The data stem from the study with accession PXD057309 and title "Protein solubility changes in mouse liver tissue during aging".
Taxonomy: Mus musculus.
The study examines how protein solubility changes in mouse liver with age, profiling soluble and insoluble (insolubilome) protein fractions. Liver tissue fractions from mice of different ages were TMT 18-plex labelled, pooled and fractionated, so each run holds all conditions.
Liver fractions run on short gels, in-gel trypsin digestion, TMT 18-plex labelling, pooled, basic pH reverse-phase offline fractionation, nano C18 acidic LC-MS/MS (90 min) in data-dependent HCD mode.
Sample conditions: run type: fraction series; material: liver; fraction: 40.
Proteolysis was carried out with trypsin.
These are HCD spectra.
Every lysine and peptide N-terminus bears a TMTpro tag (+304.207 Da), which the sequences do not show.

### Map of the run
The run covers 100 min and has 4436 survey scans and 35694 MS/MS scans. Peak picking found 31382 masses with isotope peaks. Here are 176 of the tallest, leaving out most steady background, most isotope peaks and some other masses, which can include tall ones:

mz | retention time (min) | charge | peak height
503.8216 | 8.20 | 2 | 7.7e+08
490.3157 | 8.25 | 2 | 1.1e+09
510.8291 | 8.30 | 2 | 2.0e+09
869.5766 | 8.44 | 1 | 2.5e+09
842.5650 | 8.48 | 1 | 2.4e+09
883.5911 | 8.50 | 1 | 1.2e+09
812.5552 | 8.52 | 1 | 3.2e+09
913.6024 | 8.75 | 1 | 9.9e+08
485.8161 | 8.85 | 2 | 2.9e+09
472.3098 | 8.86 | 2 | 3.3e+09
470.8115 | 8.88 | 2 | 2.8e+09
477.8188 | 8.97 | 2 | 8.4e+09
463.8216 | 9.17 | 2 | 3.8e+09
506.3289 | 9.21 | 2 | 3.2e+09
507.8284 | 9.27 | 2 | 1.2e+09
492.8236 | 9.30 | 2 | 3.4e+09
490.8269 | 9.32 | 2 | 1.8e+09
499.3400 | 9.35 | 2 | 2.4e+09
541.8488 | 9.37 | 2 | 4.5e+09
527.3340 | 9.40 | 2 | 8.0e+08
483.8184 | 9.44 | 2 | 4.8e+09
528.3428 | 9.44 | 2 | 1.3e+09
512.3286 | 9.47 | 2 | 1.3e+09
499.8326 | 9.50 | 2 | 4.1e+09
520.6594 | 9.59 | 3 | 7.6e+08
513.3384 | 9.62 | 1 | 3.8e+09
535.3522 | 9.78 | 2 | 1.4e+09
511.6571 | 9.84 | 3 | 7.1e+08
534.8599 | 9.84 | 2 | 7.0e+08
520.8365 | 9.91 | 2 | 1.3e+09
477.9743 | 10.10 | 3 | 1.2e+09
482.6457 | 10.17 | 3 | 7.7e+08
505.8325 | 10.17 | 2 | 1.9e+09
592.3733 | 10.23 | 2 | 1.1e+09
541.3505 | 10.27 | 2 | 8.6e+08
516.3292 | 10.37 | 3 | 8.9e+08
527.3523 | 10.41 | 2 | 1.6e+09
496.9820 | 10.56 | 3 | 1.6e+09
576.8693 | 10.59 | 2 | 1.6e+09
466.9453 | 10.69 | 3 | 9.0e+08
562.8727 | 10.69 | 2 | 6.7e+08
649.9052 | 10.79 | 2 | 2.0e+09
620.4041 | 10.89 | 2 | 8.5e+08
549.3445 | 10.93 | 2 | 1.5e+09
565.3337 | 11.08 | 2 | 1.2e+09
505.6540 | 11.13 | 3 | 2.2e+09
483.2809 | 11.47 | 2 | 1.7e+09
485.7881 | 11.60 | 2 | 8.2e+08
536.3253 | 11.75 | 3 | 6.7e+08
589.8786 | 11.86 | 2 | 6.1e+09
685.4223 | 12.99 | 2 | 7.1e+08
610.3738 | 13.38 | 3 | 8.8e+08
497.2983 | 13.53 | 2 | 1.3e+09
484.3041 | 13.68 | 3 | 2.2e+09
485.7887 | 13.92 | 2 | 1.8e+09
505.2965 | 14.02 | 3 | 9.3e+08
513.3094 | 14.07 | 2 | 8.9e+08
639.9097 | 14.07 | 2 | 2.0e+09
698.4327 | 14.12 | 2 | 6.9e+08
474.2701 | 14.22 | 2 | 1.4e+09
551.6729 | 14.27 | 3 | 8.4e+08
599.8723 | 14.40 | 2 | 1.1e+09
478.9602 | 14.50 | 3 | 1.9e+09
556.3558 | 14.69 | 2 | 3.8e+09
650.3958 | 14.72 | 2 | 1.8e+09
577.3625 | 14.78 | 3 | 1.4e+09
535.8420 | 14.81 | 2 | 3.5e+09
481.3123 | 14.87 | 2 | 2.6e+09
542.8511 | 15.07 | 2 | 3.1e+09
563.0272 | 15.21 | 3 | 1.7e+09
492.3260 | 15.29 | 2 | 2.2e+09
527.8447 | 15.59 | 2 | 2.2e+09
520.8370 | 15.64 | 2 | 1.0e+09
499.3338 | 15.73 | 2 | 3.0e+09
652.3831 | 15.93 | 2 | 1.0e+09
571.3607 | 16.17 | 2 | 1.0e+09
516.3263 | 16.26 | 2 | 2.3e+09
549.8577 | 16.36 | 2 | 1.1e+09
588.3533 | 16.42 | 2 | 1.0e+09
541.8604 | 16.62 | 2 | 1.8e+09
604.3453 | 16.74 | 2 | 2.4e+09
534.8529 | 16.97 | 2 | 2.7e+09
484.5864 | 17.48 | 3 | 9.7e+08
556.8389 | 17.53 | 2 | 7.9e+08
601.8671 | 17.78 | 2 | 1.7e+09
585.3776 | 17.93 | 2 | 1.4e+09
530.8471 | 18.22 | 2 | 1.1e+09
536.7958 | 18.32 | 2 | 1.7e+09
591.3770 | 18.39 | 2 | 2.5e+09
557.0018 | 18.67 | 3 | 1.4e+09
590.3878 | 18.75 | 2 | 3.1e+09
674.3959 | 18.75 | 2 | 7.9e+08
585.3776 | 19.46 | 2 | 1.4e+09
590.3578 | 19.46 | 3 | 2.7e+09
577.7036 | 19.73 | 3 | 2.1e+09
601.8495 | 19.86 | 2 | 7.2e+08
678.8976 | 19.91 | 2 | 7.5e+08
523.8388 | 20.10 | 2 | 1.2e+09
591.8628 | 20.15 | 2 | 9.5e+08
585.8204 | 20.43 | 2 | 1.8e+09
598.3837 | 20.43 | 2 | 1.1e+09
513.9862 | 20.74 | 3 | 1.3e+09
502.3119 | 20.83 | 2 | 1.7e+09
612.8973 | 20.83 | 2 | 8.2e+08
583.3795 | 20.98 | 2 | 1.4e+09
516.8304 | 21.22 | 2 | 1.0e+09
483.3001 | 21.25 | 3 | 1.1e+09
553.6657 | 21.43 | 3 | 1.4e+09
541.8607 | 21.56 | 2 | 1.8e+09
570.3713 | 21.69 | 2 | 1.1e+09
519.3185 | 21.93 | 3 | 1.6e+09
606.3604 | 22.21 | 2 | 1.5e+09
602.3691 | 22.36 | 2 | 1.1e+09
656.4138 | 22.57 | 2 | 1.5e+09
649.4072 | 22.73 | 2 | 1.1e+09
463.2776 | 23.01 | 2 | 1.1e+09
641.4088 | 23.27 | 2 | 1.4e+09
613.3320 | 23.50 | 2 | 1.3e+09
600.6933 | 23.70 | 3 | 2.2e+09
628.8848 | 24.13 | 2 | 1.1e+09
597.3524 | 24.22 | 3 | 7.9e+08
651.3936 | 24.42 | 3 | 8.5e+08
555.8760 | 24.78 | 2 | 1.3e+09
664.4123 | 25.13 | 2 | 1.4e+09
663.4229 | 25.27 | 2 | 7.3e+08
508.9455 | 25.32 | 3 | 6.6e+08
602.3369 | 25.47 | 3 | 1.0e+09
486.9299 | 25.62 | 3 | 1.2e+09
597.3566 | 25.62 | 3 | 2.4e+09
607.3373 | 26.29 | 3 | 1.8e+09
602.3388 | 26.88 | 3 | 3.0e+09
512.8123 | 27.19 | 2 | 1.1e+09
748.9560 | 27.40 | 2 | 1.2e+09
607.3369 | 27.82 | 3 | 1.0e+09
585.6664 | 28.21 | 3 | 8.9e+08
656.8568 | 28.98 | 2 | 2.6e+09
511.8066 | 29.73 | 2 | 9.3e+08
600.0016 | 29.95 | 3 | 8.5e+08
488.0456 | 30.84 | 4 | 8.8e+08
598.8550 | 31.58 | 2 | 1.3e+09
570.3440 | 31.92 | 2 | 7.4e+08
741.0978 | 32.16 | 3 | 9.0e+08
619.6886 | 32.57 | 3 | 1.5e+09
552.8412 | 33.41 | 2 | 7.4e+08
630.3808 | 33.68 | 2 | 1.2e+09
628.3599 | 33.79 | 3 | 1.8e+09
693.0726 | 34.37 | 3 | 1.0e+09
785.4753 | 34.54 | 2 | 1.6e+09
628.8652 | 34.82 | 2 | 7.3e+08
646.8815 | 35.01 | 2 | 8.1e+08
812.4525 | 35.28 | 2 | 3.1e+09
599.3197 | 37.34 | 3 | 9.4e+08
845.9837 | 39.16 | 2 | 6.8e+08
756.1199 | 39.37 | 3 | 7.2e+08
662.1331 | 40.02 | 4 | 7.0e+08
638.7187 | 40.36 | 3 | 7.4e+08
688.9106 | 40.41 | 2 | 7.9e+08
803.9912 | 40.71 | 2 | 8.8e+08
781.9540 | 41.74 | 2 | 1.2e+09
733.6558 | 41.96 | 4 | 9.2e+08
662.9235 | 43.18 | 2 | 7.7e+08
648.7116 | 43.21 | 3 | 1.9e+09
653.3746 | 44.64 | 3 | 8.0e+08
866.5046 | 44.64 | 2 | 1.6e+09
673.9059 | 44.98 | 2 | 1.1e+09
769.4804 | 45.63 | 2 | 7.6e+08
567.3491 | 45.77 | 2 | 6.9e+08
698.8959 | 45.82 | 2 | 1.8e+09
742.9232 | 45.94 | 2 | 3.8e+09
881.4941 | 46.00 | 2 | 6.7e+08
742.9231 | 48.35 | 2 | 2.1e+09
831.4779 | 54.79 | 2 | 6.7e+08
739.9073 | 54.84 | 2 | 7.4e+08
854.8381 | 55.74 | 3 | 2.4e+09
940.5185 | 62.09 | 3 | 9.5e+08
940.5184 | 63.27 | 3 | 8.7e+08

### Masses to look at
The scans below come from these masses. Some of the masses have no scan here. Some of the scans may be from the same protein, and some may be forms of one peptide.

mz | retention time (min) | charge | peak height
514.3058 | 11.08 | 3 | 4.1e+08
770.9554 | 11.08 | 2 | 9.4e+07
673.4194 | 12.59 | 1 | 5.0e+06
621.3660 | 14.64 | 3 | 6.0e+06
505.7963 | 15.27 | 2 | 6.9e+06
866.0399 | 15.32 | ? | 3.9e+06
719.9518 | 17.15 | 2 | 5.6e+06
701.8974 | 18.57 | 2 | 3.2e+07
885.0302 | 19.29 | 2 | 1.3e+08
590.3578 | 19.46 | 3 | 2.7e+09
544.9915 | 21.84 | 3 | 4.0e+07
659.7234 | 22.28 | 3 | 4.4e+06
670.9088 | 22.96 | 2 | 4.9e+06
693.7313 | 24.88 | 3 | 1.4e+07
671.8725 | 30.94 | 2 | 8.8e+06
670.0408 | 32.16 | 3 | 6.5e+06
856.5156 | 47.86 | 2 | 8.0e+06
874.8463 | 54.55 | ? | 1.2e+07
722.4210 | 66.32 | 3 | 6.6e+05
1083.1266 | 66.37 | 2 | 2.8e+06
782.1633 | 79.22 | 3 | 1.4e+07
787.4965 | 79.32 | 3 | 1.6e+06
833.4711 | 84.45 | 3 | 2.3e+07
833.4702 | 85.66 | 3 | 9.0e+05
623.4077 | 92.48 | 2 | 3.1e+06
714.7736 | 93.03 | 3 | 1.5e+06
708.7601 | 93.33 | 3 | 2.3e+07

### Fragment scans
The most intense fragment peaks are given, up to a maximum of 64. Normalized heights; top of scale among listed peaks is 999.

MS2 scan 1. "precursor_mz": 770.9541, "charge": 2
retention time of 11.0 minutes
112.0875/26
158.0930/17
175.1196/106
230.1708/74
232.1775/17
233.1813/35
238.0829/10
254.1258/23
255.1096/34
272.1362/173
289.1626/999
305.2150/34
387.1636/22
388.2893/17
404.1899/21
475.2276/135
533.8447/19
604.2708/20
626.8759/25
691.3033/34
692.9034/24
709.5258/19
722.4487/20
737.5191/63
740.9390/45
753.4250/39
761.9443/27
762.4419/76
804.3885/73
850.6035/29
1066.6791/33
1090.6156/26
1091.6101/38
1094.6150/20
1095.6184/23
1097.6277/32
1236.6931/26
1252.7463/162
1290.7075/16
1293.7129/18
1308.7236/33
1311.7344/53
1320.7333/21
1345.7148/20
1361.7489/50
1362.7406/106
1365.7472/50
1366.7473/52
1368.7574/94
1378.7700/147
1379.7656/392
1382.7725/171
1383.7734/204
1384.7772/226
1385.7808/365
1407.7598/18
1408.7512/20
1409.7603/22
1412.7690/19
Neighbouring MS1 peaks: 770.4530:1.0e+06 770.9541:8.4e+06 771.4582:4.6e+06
Interpretation: KLSEADNR (almost certain)
Source protein: Translocon-associated protein subunit gamma (Ssr3, Q9DCF9)
Annotated peaks: y2 (289.1626); y2-NH3 (272.1362); b6 (1252.7463); y4 (475.2276); y1 (175.1196); precursor-NH3++ (762.4419); y7 (804.3885); b1 (737.5191); y6 (691.3033); whole tag (305.2150); b4 (1066.6791); b2 (850.6035); precursor-H2O++ (761.9443); imm. R-NH3 (112.0875); b6++ (626.8759); y3-NH3 (387.1636); y3 (404.1899); y5 (604.2708); a1 (709.5258); b4++ (533.8447); y1-NH3 (158.0930)

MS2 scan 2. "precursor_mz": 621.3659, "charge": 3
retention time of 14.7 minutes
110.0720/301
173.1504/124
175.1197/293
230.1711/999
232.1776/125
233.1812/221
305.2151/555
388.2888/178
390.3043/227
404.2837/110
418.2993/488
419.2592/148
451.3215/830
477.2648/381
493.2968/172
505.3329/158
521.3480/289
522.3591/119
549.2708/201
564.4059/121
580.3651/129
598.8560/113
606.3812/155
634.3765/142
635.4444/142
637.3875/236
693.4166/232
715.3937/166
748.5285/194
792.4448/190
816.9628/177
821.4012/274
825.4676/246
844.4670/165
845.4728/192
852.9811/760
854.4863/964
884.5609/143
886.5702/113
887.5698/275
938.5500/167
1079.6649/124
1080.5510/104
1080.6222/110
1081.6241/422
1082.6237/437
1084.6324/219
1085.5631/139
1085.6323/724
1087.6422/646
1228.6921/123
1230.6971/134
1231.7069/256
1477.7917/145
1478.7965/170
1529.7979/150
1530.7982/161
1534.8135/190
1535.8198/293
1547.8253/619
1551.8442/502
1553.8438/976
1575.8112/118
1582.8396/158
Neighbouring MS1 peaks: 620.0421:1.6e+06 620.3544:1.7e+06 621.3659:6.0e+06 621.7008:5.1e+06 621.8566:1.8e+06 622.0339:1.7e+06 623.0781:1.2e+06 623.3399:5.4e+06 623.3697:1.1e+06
Interpretation: GDQSEHRLALK (almost certain)
Source protein: Glycine N-methyltransferase (Gnmt, Q9QXF8)
Annotated peaks: y1 (451.3215); whole tag (305.2151); b2 (477.2648); imm. H (110.0720); y6++ (521.3480); b5 (821.4012); y9++ (693.4166); b7-NH3++ (549.2708); y4 (748.5285); y3 (635.4444); y2 (564.4059)

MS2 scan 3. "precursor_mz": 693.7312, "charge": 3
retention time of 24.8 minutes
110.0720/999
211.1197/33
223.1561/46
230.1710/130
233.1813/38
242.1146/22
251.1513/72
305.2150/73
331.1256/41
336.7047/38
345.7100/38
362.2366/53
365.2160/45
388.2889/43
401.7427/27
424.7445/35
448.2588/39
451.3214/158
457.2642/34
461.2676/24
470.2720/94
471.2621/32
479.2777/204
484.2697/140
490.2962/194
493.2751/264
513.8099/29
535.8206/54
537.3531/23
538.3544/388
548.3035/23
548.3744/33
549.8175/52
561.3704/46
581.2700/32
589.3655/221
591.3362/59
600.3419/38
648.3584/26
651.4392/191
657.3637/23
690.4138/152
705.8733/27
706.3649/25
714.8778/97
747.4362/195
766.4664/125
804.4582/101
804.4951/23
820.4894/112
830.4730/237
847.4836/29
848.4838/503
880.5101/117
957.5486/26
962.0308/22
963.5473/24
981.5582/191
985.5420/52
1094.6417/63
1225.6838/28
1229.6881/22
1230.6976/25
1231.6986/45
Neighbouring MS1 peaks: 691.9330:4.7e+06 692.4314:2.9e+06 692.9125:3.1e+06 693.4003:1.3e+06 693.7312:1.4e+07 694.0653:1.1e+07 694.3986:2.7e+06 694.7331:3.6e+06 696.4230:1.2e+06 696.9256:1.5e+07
Interpretation: GQVTGTHLTNDISK (almost certain)
Source protein: Sterol-4-alpha-carboxylate 3-dehydrogenase, decarboxylating (Nsdhl, Q9R1J0)
Annotated peaks: imm. H (110.0720); b6 (848.4838); y2 (538.3544); b7++ (493.2751); b6-H2O (830.4730); b3 (589.3655); b5 (747.4362); b2 (490.2962); y3 (651.4392); y6 (981.5582); y1 (451.3214); b4 (690.4138); b7-H2O++ (484.2697); y4 (766.4664); y5 (880.5101); a6 (820.4894); b11++ (714.8778); whole tag (305.2150); int HL (251.1513); y7 (1094.6417); b9-H2O++ (591.3362); b1 (362.2366); b7 (985.5420); b8++ (549.8175); a3 (561.3704); int HL-CO (223.1561); y8 (1231.6986); int TND (331.1256); b9++ (600.3419); b11-H2O++ (705.8733); a7 (957.5486); b10-H2O++ (648.3584); b11-NH3++ (706.3649); y6-H2O (963.5473); b10++ (657.3637)

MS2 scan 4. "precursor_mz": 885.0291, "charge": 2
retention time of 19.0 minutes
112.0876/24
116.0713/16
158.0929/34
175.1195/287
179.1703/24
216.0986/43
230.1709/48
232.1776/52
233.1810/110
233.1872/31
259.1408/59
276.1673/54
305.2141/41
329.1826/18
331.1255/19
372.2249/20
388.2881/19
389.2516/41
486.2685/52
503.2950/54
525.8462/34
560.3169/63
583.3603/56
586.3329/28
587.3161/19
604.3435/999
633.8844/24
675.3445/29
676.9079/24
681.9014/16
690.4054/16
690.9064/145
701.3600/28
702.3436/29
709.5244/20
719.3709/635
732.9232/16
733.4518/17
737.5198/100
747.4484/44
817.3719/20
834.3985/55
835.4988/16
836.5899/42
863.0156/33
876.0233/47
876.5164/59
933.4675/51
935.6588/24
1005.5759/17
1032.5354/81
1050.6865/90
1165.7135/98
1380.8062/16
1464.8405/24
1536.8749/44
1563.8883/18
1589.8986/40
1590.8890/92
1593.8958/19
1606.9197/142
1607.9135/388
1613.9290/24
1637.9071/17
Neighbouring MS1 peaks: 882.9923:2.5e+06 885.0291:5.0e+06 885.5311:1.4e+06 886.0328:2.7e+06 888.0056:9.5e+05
Interpretation: KVVDDTNITR (almost certain)
Source protein: Keratin, type I cytoskeletal 18 (Krt18, P05784) (or a close relative)
Annotated peaks: y5 (604.3435); y6 (719.3709); y1 (175.1195); b7++ (690.9064); b1 (737.5198); b5 (1165.7135); b4 (1050.6865); y9 (1032.5354); y2-NH3 (259.1408); precursor-NH3++ (876.5164); b5++ (583.3603); y7 (834.3985); y4 (503.2950); y2 (276.1673); y4-NH3 (486.2685); y8 (933.4675); precursor-H2O++ (876.0233); b8++ (747.4484); int TN (216.0986); b2 (836.5899); whole tag (305.2141); y3 (389.2516); y1-NH3 (158.0929); y6-NH3 (702.3436); y5-H2O (586.3329); y6-H2O (701.3600); b6++ (633.8844); imm. R-NH3 (112.0876); b3 (935.6588); y3-NH3 (372.2249); y7-NH3 (817.3719); a1 (709.5244); y5-NH3 (587.3161); int DTN (331.1255); int TNI (329.1826); b7-H2O++ (681.9014); b7 (1380.8062)

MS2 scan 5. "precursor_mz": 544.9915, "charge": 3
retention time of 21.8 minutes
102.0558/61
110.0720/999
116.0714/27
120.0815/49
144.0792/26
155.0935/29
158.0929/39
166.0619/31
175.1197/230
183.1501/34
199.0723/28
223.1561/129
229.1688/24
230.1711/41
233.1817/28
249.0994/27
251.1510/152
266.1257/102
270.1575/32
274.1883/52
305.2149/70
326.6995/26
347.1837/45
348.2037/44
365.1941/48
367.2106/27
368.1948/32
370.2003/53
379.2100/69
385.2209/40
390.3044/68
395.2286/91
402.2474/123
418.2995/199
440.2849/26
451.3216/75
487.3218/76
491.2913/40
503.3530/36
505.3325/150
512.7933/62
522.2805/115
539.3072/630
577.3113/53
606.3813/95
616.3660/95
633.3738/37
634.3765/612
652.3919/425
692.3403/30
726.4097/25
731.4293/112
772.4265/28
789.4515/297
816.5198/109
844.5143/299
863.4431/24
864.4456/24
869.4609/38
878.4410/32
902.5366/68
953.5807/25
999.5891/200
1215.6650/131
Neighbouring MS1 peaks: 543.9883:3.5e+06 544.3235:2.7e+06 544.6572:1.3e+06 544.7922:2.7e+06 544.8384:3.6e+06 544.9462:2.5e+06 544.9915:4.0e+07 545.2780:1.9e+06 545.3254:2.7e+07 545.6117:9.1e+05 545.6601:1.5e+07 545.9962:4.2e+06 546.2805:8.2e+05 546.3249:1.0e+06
Interpretation: ISEPLHIHQVR (almost certain)
Source protein: Acyl-coenzyme A thioesterase 9, mitochondrial (Acot9, Q9R0X4)
Annotated peaks: imm. H (110.0720); y4 (539.3072); b3 (634.3765); y5 (652.3919); b5 (844.5143); y6 (789.4515); y1 (175.1197); y8 (999.5891); b1 (418.2995); int LH (251.1510); b2 (505.3325); y10 (1215.6650); int LH-CO (223.1561); y3 (402.2474); y4-NH3 (522.2805); b4 (731.4293); a5 (816.5198); int HQ (266.1257); a3 (606.3813); b8++ (616.3660); y6++ (395.2286); b2-H2O (487.3218); whole tag (305.2149); int IHQ (379.2100); a1 (390.3044); y7 (902.5366); imm. E (102.0558); y2 (274.1883); int HQV (365.1941); int PLH (348.2037); b6++ (491.2913); y3-NH3 (385.2209); y1-NH3 (158.0929); y4++ (270.1575); y6-NH3 (772.4265); y5++ (326.6995); int PLHIHQ (726.4097)

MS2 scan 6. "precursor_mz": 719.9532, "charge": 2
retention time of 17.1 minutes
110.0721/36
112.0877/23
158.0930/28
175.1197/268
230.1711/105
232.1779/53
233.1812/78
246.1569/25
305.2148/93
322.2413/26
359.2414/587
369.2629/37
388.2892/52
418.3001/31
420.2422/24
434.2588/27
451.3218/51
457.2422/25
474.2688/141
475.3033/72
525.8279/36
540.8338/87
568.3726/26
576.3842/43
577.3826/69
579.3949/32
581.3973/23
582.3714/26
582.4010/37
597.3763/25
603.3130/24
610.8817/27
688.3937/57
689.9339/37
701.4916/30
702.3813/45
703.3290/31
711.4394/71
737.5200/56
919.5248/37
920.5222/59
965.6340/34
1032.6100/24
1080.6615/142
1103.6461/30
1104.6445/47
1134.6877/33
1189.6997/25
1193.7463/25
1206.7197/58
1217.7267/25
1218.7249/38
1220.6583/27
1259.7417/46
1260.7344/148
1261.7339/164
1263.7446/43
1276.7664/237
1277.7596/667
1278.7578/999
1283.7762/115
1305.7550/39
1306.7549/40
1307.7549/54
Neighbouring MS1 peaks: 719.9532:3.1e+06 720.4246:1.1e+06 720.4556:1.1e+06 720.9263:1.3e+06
Interpretation: KVEDLAR (almost certain)
Source protein: ATP-dependent RNA helicase DDX18 (Ddx18, Q8K363)
Annotated peaks: y3 (359.2414); y1 (175.1197); b4 (1080.6615); y4 (474.2688); whole tag (305.2148); b4++ (540.8338); precursor-NH3++ (711.4394); b1 (737.5200); y6 (702.3813); b3 (965.6340); y1-NH3 (158.0930); y4-NH3 (457.2422); b5 (1193.7463); y2 (246.1569); b5++ (597.3763); y5 (603.3130); imm. R-NH3 (112.0877)

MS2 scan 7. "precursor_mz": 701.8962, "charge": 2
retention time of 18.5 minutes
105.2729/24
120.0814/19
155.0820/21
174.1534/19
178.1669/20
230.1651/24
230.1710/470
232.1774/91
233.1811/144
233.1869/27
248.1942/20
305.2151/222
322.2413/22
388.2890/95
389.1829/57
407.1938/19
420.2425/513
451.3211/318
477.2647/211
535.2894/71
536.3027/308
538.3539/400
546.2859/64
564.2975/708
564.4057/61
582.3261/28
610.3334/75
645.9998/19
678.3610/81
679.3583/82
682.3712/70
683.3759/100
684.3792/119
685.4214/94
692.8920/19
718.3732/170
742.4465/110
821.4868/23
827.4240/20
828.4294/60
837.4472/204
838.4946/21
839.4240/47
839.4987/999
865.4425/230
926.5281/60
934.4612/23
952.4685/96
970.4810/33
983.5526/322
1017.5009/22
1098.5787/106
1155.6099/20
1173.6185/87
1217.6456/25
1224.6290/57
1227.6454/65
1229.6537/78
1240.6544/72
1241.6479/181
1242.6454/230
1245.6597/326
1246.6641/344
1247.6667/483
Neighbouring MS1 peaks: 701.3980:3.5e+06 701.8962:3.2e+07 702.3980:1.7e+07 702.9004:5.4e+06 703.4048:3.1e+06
Interpretation: DGSPGFSK (almost certain)
Source protein: Glycine N-methyltransferase (Gnmt, Q9QXF8)
Annotated peaks: y5 (839.4987); b3 (564.2975); b1 (420.2425); y2 (538.3539); y7 (983.5526); y1 (451.3211); a3 (536.3027); b6 (865.4425); whole tag (305.2151); b2 (477.2647); a6 (837.4472); b5 (718.3732); y4 (742.4465); b7 (952.4685); y3 (685.4214); b3-H2O (546.2859); y6 (926.5281); int SPGF (389.1829); b7-H2O (934.4612); y5-H2O (821.4868); int PG (155.0820); imm. F (120.0814); precursor-H2O++ (692.8920)

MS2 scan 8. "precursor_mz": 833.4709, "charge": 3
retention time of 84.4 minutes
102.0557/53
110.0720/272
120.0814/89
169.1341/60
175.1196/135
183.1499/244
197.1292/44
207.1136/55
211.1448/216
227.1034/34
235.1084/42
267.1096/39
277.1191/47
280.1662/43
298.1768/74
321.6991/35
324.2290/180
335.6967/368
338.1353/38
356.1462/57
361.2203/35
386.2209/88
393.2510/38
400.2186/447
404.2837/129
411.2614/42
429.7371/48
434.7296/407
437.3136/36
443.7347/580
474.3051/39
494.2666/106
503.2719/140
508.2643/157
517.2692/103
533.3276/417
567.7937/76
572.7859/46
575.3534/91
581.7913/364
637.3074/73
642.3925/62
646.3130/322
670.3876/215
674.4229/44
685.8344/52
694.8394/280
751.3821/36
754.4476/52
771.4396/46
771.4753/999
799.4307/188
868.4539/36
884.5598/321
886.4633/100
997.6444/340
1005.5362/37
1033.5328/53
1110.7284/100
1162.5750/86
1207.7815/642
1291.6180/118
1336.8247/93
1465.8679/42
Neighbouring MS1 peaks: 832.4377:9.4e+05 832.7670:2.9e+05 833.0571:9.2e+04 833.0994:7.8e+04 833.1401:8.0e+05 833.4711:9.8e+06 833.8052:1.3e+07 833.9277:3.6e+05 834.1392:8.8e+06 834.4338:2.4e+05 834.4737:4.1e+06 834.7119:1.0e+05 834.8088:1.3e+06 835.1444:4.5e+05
Interpretation: VEHESFEEPILLPVTLSVR (almost certain)
Source protein: Nectin-2 (Nectin2, P32507)
Annotated peaks: y7 (771.4753); y11 (1207.7815); b5++ (443.7347); b4++ (400.2186); b2 (533.3276); b5-H2O++ (434.7296); b3++ (335.6967); b7++ (581.7913); y9 (997.6444); b8++ (646.3130); y8 (884.5598); b9++ (694.8394); imm. H (110.0720); int PI-CO (183.1499); int PI (211.1448); b3 (670.3876); b4 (799.4307); int PIL (324.2290); b6-H2O++ (508.2643); y1 (175.1196); b1 (404.2837); b8 (1291.6180); b6++ (517.2692); y10 (1110.7284); b5 (886.4633); y12 (1336.8247); y5 (575.3534); imm. F (120.0814); b7 (1162.5750); int PVT (298.1768); b8-H2O++ (637.3074); a3 (642.3925); int PV-CO (169.1341); int EEP (356.1462); int SF-CO (207.1136); imm. E (102.0557); b6 (1033.5328); y7-NH3 (754.4476); b9-H2O++ (685.8344); int FE (277.1191); a4 (771.4396); b7-H2O++ (572.7859); y6 (674.4229); int PV (197.1292); int PVT-H2O (280.1662); int LPVT (411.2614); int SF (235.1084); y13 (1465.8679); y4 (474.3051); int EH (267.1096); int EEP-H2O (338.1353); a6 (1005.5362); b5-H2O (868.4539); int PILL (437.3136); b10++ (751.3821); y3 (361.2203); int EP (227.1034)

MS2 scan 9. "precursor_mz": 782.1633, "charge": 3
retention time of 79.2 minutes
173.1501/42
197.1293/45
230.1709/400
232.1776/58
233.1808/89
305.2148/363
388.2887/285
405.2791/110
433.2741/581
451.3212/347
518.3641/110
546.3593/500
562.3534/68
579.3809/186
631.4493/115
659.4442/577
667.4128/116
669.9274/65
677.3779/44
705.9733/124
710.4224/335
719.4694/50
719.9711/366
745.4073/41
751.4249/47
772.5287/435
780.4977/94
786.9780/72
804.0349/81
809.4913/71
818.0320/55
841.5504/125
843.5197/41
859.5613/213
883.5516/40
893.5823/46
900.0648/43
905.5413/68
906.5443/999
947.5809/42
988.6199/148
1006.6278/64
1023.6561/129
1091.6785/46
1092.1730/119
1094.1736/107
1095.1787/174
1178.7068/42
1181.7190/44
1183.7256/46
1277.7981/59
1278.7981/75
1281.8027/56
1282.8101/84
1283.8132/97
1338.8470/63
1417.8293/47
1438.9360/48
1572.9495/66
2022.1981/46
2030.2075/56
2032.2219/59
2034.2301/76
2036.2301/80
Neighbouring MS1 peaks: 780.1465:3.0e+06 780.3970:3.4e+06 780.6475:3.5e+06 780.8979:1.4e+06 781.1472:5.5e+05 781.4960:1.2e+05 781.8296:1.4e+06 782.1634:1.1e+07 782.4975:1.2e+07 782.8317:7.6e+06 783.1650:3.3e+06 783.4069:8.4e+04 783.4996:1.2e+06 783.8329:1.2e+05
Interpretation: QLLLSFKPVMQK (almost certain)
Source protein: Eukaryotic translation initiation factor 4 gamma 2 (Eif4g2, Q62448)
Annotated peaks: y5 (906.5443); b1 (433.2741); b3 (659.4442); b2 (546.3593); b4 (772.5287); b7++ (719.9711); whole tag (305.2148); y1 (451.3212); y3 (710.4224); b5 (859.5613); y2 (579.3809); b6-H2O (988.6199); b5-H2O (841.5504); int SFK (667.4128); a3 (631.4493); a2 (518.3641); a1 (405.2791); int LSFK (780.4977); y8++ (786.9780); y4 (809.4913); y2-NH3 (562.3534); y8 (1572.9495); y6++ (669.9274); b6 (1006.6278); y6 (1338.8470); b9++ (818.0320); b7 (1438.9360); int PV (197.1293); y10++ (900.0648); b11++ (947.5809); y9++ (843.5197); b10++ (883.5516)

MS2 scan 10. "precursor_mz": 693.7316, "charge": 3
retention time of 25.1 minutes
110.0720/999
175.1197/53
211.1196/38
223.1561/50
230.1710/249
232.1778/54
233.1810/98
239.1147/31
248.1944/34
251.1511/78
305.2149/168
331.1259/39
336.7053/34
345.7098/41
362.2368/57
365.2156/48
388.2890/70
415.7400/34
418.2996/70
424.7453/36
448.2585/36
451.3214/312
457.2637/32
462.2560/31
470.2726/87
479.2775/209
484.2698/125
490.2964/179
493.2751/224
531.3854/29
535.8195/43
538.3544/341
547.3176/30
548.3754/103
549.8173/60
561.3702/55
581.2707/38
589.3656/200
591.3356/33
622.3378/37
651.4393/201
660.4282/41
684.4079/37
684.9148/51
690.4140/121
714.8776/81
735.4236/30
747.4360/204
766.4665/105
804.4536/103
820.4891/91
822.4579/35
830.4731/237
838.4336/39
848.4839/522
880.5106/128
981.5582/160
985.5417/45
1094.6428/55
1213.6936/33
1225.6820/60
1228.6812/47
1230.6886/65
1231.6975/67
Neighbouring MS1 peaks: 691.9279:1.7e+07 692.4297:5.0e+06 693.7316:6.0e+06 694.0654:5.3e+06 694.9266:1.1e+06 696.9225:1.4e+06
Same precursor as scan 3 and at about the same time. The peaks in common include scan 3's y1, y2, y3, y4, y5, y6, y7 and y8.
Interpretation: GQVTGTHLTNDISK (almost certain)
Source protein: Sterol-4-alpha-carboxylate 3-dehydrogenase, decarboxylating (Nsdhl, Q9R1J0)
Annotated peaks: imm. H (110.0720); b6 (848.4839); y2 (538.3544); y1 (451.3214); b6-H2O (830.4731); b7++ (493.2751); b5 (747.4360); y3 (651.4393); b3 (589.3656); b2 (490.2964); whole tag (305.2149); y6 (981.5582); y5 (880.5106); b7-H2O++ (484.2698); b4 (690.4140); y4 (766.4665); a6 (820.4891); b11++ (714.8776); int HL (251.1511); y8 (1231.6975); b8++ (549.8173); b1 (362.2368); a3 (561.3702); y7 (1094.6428); int HL-CO (223.1561); b7 (985.5417); int TND (331.1259); int TH-CO (211.1196); b9-H2O++ (591.3356); y8-H2O (1213.6936); int TH (239.1147)

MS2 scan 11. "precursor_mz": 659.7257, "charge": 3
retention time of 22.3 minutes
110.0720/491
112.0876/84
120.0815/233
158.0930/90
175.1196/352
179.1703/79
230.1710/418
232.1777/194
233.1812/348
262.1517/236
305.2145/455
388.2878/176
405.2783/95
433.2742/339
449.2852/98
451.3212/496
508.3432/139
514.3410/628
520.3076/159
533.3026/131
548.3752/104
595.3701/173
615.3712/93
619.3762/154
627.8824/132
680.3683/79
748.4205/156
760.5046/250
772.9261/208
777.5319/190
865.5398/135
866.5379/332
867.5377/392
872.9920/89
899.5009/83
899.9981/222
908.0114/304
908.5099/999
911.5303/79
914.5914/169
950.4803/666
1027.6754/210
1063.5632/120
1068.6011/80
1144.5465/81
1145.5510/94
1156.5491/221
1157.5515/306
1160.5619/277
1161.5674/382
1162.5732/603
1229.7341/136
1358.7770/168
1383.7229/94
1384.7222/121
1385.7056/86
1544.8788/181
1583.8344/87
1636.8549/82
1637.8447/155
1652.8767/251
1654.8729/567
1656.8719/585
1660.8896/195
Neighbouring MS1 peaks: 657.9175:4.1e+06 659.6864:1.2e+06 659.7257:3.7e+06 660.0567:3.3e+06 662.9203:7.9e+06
Interpretation: QSVESDIHGLRK (highly likely)
Source protein: Keratin, type I cytoskeletal 18 (Krt18, P05784) (or a close relative)
Annotated peaks: b6 (950.4803); y6++ (514.3410); y1 (451.3212); imm. H (110.0720); whole tag (305.2145); b1 (433.2742); y4-NH3 (760.5046); y6 (1027.6754); y4 (777.5319); y11 (1544.8788); y5 (914.5914); y9 (1358.7770); b2 (520.3076); b4 (748.4205); b3 (619.3762); y8 (1229.7341); b7 (1063.5632); y5-NH3++ (449.2852); a1 (405.2783); y8++ (615.3712); imm. R-NH3 (112.0876)

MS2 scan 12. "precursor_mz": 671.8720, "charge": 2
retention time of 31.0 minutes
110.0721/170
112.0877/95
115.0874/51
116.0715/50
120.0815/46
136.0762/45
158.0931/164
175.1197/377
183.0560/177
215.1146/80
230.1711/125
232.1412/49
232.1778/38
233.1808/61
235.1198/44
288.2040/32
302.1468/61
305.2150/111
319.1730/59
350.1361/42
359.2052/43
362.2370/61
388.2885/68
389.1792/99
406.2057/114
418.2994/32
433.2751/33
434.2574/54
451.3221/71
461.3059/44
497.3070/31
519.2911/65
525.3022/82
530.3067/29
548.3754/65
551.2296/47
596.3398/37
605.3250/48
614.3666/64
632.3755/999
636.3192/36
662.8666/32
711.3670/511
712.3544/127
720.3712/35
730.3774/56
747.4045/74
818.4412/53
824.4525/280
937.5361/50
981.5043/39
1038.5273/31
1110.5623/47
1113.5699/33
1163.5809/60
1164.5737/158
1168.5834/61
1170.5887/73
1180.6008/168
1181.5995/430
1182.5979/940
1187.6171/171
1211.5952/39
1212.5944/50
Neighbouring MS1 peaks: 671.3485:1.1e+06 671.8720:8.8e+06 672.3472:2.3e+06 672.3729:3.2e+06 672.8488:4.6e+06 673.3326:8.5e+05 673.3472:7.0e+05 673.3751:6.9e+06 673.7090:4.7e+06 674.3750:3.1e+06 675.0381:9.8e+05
Interpretation: GYADLISSGR (almost certain)
Source protein: Phospholipid-transporting ATPase IC (Atp8b1, Q148W0)
Annotated peaks: y6 (632.3755); b4 (711.3670); y1 (175.1197); b5 (824.4525); y1-NH3 (158.0931); y4 (406.2057); whole tag (305.2150); y4-NH3 (389.1792); imm. R-NH3 (112.0877); b2 (525.3022); y2-NH3 (215.1146); y7 (747.4045); y5 (519.2911); y6-H2O (614.3666); y3-NH3 (302.1468); b1 (362.2370); y3 (319.1730); y7-NH3 (730.3774); y8 (818.4412); b6 (937.5361); y2 (232.1412); imm. Y (136.0762); int YAD (350.1361); y9 (981.5043); b3 (596.3398); precursor-H2O++ (662.8666); a2 (497.3070)

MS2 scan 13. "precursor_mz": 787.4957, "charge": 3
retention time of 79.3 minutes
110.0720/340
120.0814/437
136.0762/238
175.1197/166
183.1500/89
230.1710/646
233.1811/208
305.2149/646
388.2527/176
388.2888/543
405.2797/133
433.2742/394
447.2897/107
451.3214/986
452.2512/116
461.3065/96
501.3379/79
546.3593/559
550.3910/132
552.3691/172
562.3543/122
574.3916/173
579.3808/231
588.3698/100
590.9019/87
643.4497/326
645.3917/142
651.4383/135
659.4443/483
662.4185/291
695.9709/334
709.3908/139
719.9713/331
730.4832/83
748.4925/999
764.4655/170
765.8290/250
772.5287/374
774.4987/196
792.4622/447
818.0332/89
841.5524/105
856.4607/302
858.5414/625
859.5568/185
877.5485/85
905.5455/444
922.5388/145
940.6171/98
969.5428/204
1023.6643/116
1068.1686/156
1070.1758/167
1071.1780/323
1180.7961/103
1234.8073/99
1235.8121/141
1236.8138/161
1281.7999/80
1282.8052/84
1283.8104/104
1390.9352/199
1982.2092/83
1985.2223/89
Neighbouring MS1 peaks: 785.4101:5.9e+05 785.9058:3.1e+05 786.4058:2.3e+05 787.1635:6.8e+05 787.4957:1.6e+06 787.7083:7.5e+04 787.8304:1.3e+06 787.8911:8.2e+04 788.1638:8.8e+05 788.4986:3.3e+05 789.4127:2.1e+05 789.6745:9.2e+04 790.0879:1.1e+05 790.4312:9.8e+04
Compared with scan 9, the neutral mass is about 16.00 Da heavier. The peaks in common include that scan's b2, b3, b4, b5, b7++, b9++, y1 and y2. Moved by the same mass: that scan's y5 to 922.5388.
Interpretation: QLLLSFKPVM(ox)QK (almost certain)
Source protein: Eukaryotic translation initiation factor 4 gamma 2 (Eif4g2, Q62448)
Annotated peaks: y1 (451.3214); whole tag (305.2149); y5-CH4SO (858.5414); b2 (546.3593); b3 (659.4443); imm. F (120.0814); b1 (433.2742); b4 (772.5287); b7++ (719.9713); y3-CH4SO (662.4185); y2 (579.3808); b5 (859.5568); int SFKP (764.4655); y5 (922.5388); y3-NH3 (709.3908); a1 (405.2797); y2-NH3 (562.3543); b5-H2O (841.5524); b9++ (818.0332)
Looks chimeric with: M(ox)LSGFIPLKPTVK [z=3] - y2 (550.3910); y3 (651.4383); y4 (748.4925); b5 (856.4607); b6 (969.5428); y5 (1180.7961); y7 (1390.9352)

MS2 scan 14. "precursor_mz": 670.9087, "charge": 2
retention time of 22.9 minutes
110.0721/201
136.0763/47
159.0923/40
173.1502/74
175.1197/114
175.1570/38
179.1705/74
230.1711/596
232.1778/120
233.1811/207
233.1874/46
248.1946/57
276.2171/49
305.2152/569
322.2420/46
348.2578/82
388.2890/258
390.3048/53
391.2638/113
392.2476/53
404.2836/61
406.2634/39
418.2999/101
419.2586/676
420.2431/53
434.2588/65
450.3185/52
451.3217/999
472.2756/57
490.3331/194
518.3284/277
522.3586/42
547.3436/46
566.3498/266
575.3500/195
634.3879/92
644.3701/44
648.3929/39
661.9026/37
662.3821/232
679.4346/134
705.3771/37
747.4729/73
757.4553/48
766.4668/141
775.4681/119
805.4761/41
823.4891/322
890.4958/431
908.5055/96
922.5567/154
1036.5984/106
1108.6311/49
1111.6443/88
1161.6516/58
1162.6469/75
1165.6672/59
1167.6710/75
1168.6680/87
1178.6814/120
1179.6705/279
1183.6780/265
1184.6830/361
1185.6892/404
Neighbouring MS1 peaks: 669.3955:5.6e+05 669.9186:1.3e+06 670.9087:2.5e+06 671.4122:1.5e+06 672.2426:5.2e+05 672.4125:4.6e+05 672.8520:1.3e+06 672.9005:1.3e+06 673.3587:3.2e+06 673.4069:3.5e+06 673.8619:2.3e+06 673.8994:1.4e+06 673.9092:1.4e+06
Interpretation: NVGSLDK (almost certain)
Source protein: Iron-sulfur cluster assembly enzyme ISCU (Iscu, Q9D7P6)
Annotated peaks: y1 (451.3217); b1 (419.2586); whole tag (305.2152); b6 (890.4958); y5 (823.4891); b2 (518.3284); y2 (566.3498); b4 (662.3821); b3 (575.3500); a2 (490.3331); y6 (922.5567); y4 (766.4668); y3 (679.4346); b5 (775.4681); a1 (391.2638); a4 (634.3879); a5 (747.4729); b5-H2O (757.4553); b4-H2O (644.3701); y5-H2O (805.4761); precursor-H2O++ (661.9026)

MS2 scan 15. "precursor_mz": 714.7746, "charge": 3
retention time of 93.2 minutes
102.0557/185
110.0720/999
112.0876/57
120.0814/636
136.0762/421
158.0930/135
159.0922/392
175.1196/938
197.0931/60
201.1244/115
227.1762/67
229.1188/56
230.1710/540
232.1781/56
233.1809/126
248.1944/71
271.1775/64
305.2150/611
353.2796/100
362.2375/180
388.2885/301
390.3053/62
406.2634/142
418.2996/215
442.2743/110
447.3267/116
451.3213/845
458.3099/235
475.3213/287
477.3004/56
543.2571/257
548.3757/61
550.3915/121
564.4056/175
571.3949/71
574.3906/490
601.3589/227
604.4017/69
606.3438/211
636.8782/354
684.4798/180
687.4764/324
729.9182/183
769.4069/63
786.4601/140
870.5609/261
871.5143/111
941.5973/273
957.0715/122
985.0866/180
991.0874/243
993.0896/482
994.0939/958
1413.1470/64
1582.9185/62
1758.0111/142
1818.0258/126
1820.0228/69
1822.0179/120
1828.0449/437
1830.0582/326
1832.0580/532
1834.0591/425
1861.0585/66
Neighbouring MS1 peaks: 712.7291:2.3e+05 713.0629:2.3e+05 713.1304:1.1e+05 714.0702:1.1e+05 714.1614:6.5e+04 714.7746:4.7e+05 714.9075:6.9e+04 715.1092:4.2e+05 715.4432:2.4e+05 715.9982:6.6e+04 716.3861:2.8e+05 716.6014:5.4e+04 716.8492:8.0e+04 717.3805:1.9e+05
Interpretation: TAEYKAWLLGLLR (almost certain)
Source protein: Glycine N-methyltransferase (Gnmt, Q9QXF8)
Annotated peaks: y1 (175.1196); whole tag (305.2150); imm. Y (136.0762); imm. W (159.0922); b6++ (636.8782); y8 (941.5973); y7 (870.5609); y4 (458.3099); b5++ (601.3589); b3 (606.3438); imm. E (102.0557); b7++ (729.9182); y6 (684.4798); b1 (406.2634); b8++ (786.4601); y1-NH3 (158.0930); b10++ (871.5143); y5 (571.3949); y2-NH3 (271.1775); b4 (769.4069); imm. R-NH3 (112.0876); b2 (477.3004)

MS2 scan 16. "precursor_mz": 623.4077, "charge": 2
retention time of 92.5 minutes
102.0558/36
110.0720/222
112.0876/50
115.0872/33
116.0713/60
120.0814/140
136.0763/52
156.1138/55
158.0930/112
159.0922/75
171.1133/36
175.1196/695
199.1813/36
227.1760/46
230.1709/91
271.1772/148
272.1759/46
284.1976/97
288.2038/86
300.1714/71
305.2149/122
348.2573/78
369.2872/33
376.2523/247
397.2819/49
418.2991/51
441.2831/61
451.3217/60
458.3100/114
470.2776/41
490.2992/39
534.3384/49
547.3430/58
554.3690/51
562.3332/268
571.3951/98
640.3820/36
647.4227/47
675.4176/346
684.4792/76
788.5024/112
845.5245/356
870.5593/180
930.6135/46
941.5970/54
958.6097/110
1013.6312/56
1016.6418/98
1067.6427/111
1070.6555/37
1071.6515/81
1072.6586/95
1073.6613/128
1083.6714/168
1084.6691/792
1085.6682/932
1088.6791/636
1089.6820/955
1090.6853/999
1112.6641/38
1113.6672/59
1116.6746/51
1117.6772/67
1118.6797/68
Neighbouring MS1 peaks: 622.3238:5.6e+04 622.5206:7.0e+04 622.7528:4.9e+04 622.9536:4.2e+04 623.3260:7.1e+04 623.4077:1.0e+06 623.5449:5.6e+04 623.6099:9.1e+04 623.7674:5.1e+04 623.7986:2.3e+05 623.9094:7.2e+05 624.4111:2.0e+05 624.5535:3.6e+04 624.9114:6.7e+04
Compared with scan 15, the neutral mass is about 896.50 Da lighter. Recurring here: that scan's y1, y4, y5, y6 and y7.
Interpretation: AWLLGLLR (almost certain)
Source protein: Glycine N-methyltransferase (Gnmt, Q9QXF8)
Annotated peaks: y1 (175.1196); b5 (845.5245); b3 (675.4176); b2 (562.3332); b1 (376.2523); y7 (870.5593); y2-NH3 (271.1772); whole tag (305.2149); y4 (458.3100); b4 (788.5024); y1-NH3 (158.0930); b6 (958.6097); y5 (571.3951); int LLG (284.1976); y2 (288.2038); a1 (348.2573); y6 (684.4792); imm. W (159.0922); y4-NH3 (441.2831); y5-NH3 (554.3690); imm. R-NH3 (112.0876); a2 (534.3384); int LLGL (397.2819); a3 (647.4227); a6 (930.6135); int WLLG (470.2776)

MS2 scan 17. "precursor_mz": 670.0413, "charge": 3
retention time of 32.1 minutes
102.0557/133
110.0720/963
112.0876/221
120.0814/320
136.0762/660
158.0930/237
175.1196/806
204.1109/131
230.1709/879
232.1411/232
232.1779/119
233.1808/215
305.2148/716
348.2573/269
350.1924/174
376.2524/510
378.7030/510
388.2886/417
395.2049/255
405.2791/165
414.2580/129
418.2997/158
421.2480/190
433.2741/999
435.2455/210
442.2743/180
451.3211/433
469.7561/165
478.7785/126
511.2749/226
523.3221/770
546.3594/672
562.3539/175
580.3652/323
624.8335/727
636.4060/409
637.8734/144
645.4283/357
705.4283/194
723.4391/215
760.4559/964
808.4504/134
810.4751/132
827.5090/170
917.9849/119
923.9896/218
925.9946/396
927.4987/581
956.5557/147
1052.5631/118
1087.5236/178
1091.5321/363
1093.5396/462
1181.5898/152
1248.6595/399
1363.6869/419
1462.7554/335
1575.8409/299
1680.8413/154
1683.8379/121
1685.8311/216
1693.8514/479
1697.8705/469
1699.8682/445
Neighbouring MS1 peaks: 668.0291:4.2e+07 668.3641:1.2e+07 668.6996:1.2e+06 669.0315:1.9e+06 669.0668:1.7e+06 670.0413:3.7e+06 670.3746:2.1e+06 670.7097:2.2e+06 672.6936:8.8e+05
Interpretation: QLVDYEEKYGR (almost certain)
Source protein: Vacuolar protein sorting-associated protein 53 homolog (Vps53, Q8CCB4)
Annotated peaks: b1 (433.2741); b4 (760.4559); y1 (175.1196); y7++ (624.8335); whole tag (305.2148); b2 (546.3594); imm. Y (136.0762); y8 (1363.6869); y7 (1248.6595); b3 (645.4283); y9 (1462.7554); y10 (1575.8409); y3 (395.2049); y1-NH3 (158.0930); y2 (232.1411); imm. R-NH3 (112.0876); y4 (827.5090); a1 (405.2791); y5 (956.5557); imm. E (102.0557); y4-NH3 (810.4751); y4++ (414.2580); y5++ (478.7785); b6 (1052.5631)

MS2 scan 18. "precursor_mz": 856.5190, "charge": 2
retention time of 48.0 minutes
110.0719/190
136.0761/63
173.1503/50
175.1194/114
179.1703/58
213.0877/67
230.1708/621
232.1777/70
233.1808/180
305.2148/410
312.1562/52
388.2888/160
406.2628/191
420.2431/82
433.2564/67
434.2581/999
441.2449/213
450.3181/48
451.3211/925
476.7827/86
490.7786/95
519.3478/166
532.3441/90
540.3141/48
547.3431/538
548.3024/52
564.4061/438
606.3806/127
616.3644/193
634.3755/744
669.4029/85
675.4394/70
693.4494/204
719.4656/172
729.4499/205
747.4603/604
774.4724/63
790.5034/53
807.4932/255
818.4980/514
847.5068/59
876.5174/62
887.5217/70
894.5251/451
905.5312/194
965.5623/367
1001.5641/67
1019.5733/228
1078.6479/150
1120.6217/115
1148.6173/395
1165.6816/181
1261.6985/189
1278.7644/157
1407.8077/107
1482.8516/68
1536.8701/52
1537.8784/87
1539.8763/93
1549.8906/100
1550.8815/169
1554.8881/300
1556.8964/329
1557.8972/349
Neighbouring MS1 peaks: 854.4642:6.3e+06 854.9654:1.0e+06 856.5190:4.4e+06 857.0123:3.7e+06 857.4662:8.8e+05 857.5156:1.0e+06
Interpretation: ELSLASNELK (highly likely)
Source protein: Ribonuclease inhibitor (Rnh1, Q91VI7)
Annotated peaks: b1 (434.2581); y1 (451.3211); b3 (634.3755); b4 (747.4603); b2 (547.3431); b5 (818.4980); y5 (894.5251); y2 (564.4061); whole tag (305.2148); b8 (1148.6173); y6 (965.5623); y4 (807.4932); b7 (1019.5733); b4-H2O (729.4499); y3 (693.4494); b6 (905.5312); b3-H2O (616.3644); a1 (406.2628); b9 (1261.6985); y8 (1165.6816); a4 (719.4656); a2 (519.3478); y9 (1278.7644); y7 (1078.6479); a3 (606.3806); a8 (1120.6217); b6-H2O (887.5217); y3-H2O (675.4394); b7-H2O (1001.5641); y5-H2O (876.5174); precursor-H2O++ (847.5068); a5 (790.5034)

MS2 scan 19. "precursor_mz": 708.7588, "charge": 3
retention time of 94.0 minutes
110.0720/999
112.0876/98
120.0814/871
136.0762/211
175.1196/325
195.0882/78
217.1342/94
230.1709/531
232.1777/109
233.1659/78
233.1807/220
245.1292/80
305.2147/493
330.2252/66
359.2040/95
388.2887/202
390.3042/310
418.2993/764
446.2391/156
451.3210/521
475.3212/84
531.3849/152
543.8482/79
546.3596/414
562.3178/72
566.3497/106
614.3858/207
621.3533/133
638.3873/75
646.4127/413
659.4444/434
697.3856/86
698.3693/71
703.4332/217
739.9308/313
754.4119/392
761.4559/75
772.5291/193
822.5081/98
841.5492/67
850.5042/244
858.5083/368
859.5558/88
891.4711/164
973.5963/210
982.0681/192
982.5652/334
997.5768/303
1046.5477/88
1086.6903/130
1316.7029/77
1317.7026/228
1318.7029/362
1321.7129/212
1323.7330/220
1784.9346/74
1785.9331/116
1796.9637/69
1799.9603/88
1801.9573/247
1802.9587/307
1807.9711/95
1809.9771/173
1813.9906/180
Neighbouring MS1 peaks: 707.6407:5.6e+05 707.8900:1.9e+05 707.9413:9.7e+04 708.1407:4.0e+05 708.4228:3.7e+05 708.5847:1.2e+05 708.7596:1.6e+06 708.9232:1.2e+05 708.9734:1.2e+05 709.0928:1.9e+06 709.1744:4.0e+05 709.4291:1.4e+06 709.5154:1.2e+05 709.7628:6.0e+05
Interpretation: LLDGFFIRPFYK (almost certain)
Source protein: E3 ubiquitin-protein ligase NEDD4 (Nedd4, P46935) (or a close relative)
Annotated peaks: imm. F (120.0814); b1 (418.2993); y1 (451.3210); whole tag (305.2147); b3 (646.4127); y4 (858.5083); y9++ (739.9308); a1 (390.3042); b6 (997.5768); b5 (850.5042); b4 (703.4332); imm. Y (136.0762); y2 (614.3858); b2 (531.3849); imm. R-NH3 (112.0876); a5 (822.5081); y3 (761.4559)

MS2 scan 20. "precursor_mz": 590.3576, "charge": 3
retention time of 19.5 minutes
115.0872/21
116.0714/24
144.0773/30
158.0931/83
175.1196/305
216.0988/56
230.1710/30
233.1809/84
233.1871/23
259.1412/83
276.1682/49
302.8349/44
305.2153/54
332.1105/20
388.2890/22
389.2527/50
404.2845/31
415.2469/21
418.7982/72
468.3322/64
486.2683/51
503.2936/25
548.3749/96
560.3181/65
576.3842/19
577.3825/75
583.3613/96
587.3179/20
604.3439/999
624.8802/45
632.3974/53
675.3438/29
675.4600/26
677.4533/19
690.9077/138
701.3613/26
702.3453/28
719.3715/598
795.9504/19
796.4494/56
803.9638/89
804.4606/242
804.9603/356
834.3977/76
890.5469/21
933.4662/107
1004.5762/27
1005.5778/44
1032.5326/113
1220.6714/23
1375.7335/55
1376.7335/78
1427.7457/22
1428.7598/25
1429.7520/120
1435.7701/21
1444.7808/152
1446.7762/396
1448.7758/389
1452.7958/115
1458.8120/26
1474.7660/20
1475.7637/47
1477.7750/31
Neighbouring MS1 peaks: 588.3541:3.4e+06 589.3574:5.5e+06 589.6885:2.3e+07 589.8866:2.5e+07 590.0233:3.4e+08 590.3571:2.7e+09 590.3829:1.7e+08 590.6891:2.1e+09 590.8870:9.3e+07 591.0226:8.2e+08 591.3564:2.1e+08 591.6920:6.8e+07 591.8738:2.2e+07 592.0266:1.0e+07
Same neutral mass as scan 4, at another charge and at about the same time. Recurring here: scan 4's y2, y3, y4, y5, y6, y7, y8 and y9.
Interpretation: KVVDDTNITR (almost certain)
Source protein: Keratin, type I cytoskeletal 18 (Krt18, P05784) (or a close relative)
Annotated peaks: y5 (604.3439); y6 (719.3715); y1 (175.1196); b7++ (690.9077); y9 (1032.5326); y8 (933.4662); b5++ (583.3613); y2-NH3 (259.1412); y1-NH3 (158.0931); y7 (834.3977); b2++ (418.7982); b3++ (468.3322); int TN (216.0988); whole tag (305.2153); y4-NH3 (486.2683); y3 (389.2527); y2 (276.1682); b6-H2O++ (624.8802); y6-NH3 (702.3453); y6-H2O (701.3613); y4 (503.2936); y5-NH3 (587.3179); int DDT (332.1105)

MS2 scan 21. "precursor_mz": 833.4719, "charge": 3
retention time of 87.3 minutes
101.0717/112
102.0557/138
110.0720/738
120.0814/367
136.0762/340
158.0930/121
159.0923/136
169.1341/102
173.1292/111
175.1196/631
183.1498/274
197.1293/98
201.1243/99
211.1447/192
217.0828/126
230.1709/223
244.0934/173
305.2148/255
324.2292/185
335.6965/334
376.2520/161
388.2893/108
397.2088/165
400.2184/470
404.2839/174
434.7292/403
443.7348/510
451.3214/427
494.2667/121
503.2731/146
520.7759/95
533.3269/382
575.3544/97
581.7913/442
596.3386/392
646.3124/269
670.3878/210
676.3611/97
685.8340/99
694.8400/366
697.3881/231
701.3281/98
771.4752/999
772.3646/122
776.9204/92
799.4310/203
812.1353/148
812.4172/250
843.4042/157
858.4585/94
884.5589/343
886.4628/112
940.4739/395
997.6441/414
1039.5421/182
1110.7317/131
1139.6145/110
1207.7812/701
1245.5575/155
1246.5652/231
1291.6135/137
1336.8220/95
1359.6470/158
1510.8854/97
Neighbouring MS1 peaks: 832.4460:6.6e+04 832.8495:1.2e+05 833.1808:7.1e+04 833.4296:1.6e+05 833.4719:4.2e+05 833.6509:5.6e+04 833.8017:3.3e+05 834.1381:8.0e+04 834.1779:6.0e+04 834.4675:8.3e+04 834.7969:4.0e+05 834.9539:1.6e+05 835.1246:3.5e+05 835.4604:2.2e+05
Same precursor as scan 8, but 3 min later. Recurring here: that scan's y1, y5, y7, y8, y9, y10, y11 and y12.
Interpretation: VEHESFEEPILLPVTLSVR (almost certain)
Source protein: Nectin-2 (Nectin2, P32507)
Annotated peaks: y7 (771.4752); imm. H (110.0720); y11 (1207.7812); y1 (175.1196); b5++ (443.7348); b4++ (400.2184); b7++ (581.7913); y9 (997.6441); b5-H2O++ (434.7292); b2 (533.3269); imm. F (120.0814); b9++ (694.8400); y8 (884.5589); b3++ (335.6965); int PI-CO (183.1498); b8++ (646.3124); whole tag (305.2148); b3 (670.3878); b4 (799.4310); int PI (211.1447); int PIL (324.2292); y18-NH3++ (1039.5421); b1 (404.2839); imm. E (102.0557); b8 (1291.6135); y10 (1110.7317); int ES (217.0828); y1-NH3 (158.0930); b5 (886.4628); int VT-CO (173.1292); int PV-CO (169.1341); int VT (201.1243); b9-H2O++ (685.8340); int PV (197.1293); y5 (575.3544); y12 (1336.8220)

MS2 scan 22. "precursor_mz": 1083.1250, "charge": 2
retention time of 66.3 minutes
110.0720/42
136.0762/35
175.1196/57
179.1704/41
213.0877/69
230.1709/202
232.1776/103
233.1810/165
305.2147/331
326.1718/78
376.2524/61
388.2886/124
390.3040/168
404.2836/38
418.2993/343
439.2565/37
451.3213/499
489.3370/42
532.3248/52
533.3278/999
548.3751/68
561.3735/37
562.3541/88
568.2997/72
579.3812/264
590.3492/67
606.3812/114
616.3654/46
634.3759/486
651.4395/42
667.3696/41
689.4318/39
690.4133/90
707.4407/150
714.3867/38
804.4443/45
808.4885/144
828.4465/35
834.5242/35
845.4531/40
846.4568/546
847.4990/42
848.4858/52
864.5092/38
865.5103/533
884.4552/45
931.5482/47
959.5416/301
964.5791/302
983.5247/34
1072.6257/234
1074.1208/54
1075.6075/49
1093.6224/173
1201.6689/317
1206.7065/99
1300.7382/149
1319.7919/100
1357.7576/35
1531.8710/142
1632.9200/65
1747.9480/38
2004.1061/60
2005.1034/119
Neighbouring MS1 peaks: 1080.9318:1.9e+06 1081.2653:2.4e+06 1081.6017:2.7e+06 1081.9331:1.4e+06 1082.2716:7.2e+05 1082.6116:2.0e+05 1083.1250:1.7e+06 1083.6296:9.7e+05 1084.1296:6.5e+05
Interpretation: LDTPDLLEVGTQQK (almost certain)
Source protein: Intercellular adhesion molecule 1 (Icam1, P13597)
Annotated peaks: b2 (533.3278); b5 (846.4568); y5 (865.5103); y1 (451.3213); b3 (634.3759); b1 (418.2993); whole tag (305.2147); b8 (1201.6689); y6 (964.5791); b6 (959.5416); y2 (579.3812); b7 (1072.6257); y7 (1093.6224); a1 (390.3040); y3 (707.4407); b9 (1300.7382); y4 (808.4885); y11 (1531.8710); a3 (606.3812); y9 (1319.7919); y8 (1206.7065); y3-NH3 (690.4133); y2-NH3 (562.3541); int PDL (326.1718); int PDLLE (568.2997); int PD (213.0877); y12 (1632.9200); precursor-H2O++ (1074.1208); y5-NH3 (848.4858); y7-H2O (1075.6075); a6 (931.5482); b3-H2O (616.3654); y5-H2O (847.4990); int PDLLEV (667.3696); y3-H2O (689.4318); y13 (1747.9480); y2-H2O (561.3735); int PDLL (439.2565); b10 (1357.7576); b5-H2O (828.4465)

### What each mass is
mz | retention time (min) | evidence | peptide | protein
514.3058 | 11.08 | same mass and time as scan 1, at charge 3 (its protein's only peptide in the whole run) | KLSEADNR | Ssr3 (rests on one peptide)
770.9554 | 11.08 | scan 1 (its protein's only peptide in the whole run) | KLSEADNR | Ssr3 (rests on one peptide)
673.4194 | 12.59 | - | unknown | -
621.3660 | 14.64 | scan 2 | GDQSEHRLALK | Gnmt
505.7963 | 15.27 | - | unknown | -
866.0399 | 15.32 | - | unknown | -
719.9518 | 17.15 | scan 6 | KVEDLAR | Ddx18
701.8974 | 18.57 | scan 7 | DGSPGFSK | Gnmt
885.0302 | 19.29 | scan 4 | KVVDDTNITR | Krt18 (or a close relative)
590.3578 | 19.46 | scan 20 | KVVDDTNITR | Krt18 (or a close relative)
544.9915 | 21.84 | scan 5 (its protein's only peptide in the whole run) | ISEPLHIHQVR | Acot9 (rests on one peptide)
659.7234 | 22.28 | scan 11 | QSVESDIHGLRK | Krt18 (or a close relative)
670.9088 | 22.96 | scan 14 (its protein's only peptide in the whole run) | NVGSLDK | Iscu (rests on one peptide)
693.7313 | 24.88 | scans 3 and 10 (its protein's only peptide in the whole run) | GQVTGTHLTNDISK | Nsdhl (rests on one peptide)
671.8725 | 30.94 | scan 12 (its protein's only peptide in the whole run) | GYADLISSGR | Atp8b1 (rests on one peptide)
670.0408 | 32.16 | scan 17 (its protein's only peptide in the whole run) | QLVDYEEKYGR | Vps53 (rests on one peptide)
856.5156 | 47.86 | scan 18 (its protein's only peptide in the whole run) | ELSLASNELK | Rnh1 (rests on one peptide)
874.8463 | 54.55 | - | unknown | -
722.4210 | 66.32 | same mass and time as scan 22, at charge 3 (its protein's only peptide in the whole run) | LDTPDLLEVGTQQK | Icam1 (rests on one peptide)
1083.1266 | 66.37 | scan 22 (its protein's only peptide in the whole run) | LDTPDLLEVGTQQK | Icam1 (rests on one peptide)
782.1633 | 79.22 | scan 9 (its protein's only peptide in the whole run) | QLLLSFKPVMQK | Eif4g2 (rests on one peptide)
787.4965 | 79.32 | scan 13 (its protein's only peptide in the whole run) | QLLLSFKPVM(ox)QK | Eif4g2 (rests on one peptide)
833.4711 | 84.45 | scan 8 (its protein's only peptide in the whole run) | VEHESFEEPILLPVTLSVR | Nectin2 (rests on one peptide)
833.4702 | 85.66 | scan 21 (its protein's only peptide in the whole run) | VEHESFEEPILLPVTLSVR | Nectin2 (rests on one peptide)
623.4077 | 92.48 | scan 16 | AWLLGLLR | Gnmt
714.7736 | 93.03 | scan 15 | TAEYKAWLLGLLR | Gnmt
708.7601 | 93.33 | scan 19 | LLDGFFIRPFYK | Nedd4 (or a close relative)

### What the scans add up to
- Scans 2, 7, 15 and 16: 4 peptides of Glycine N-methyltransferase (Gnmt, Q9QXF8). These scans cover residues 42-54, 149-159 and 231-238 of its 293 residues.
- Scans 4, 11 and 20: 2 peptides of Keratin, type I cytoskeletal 18 (Krt18, P05784). These scans cover residues 169-189 of its 423 residues.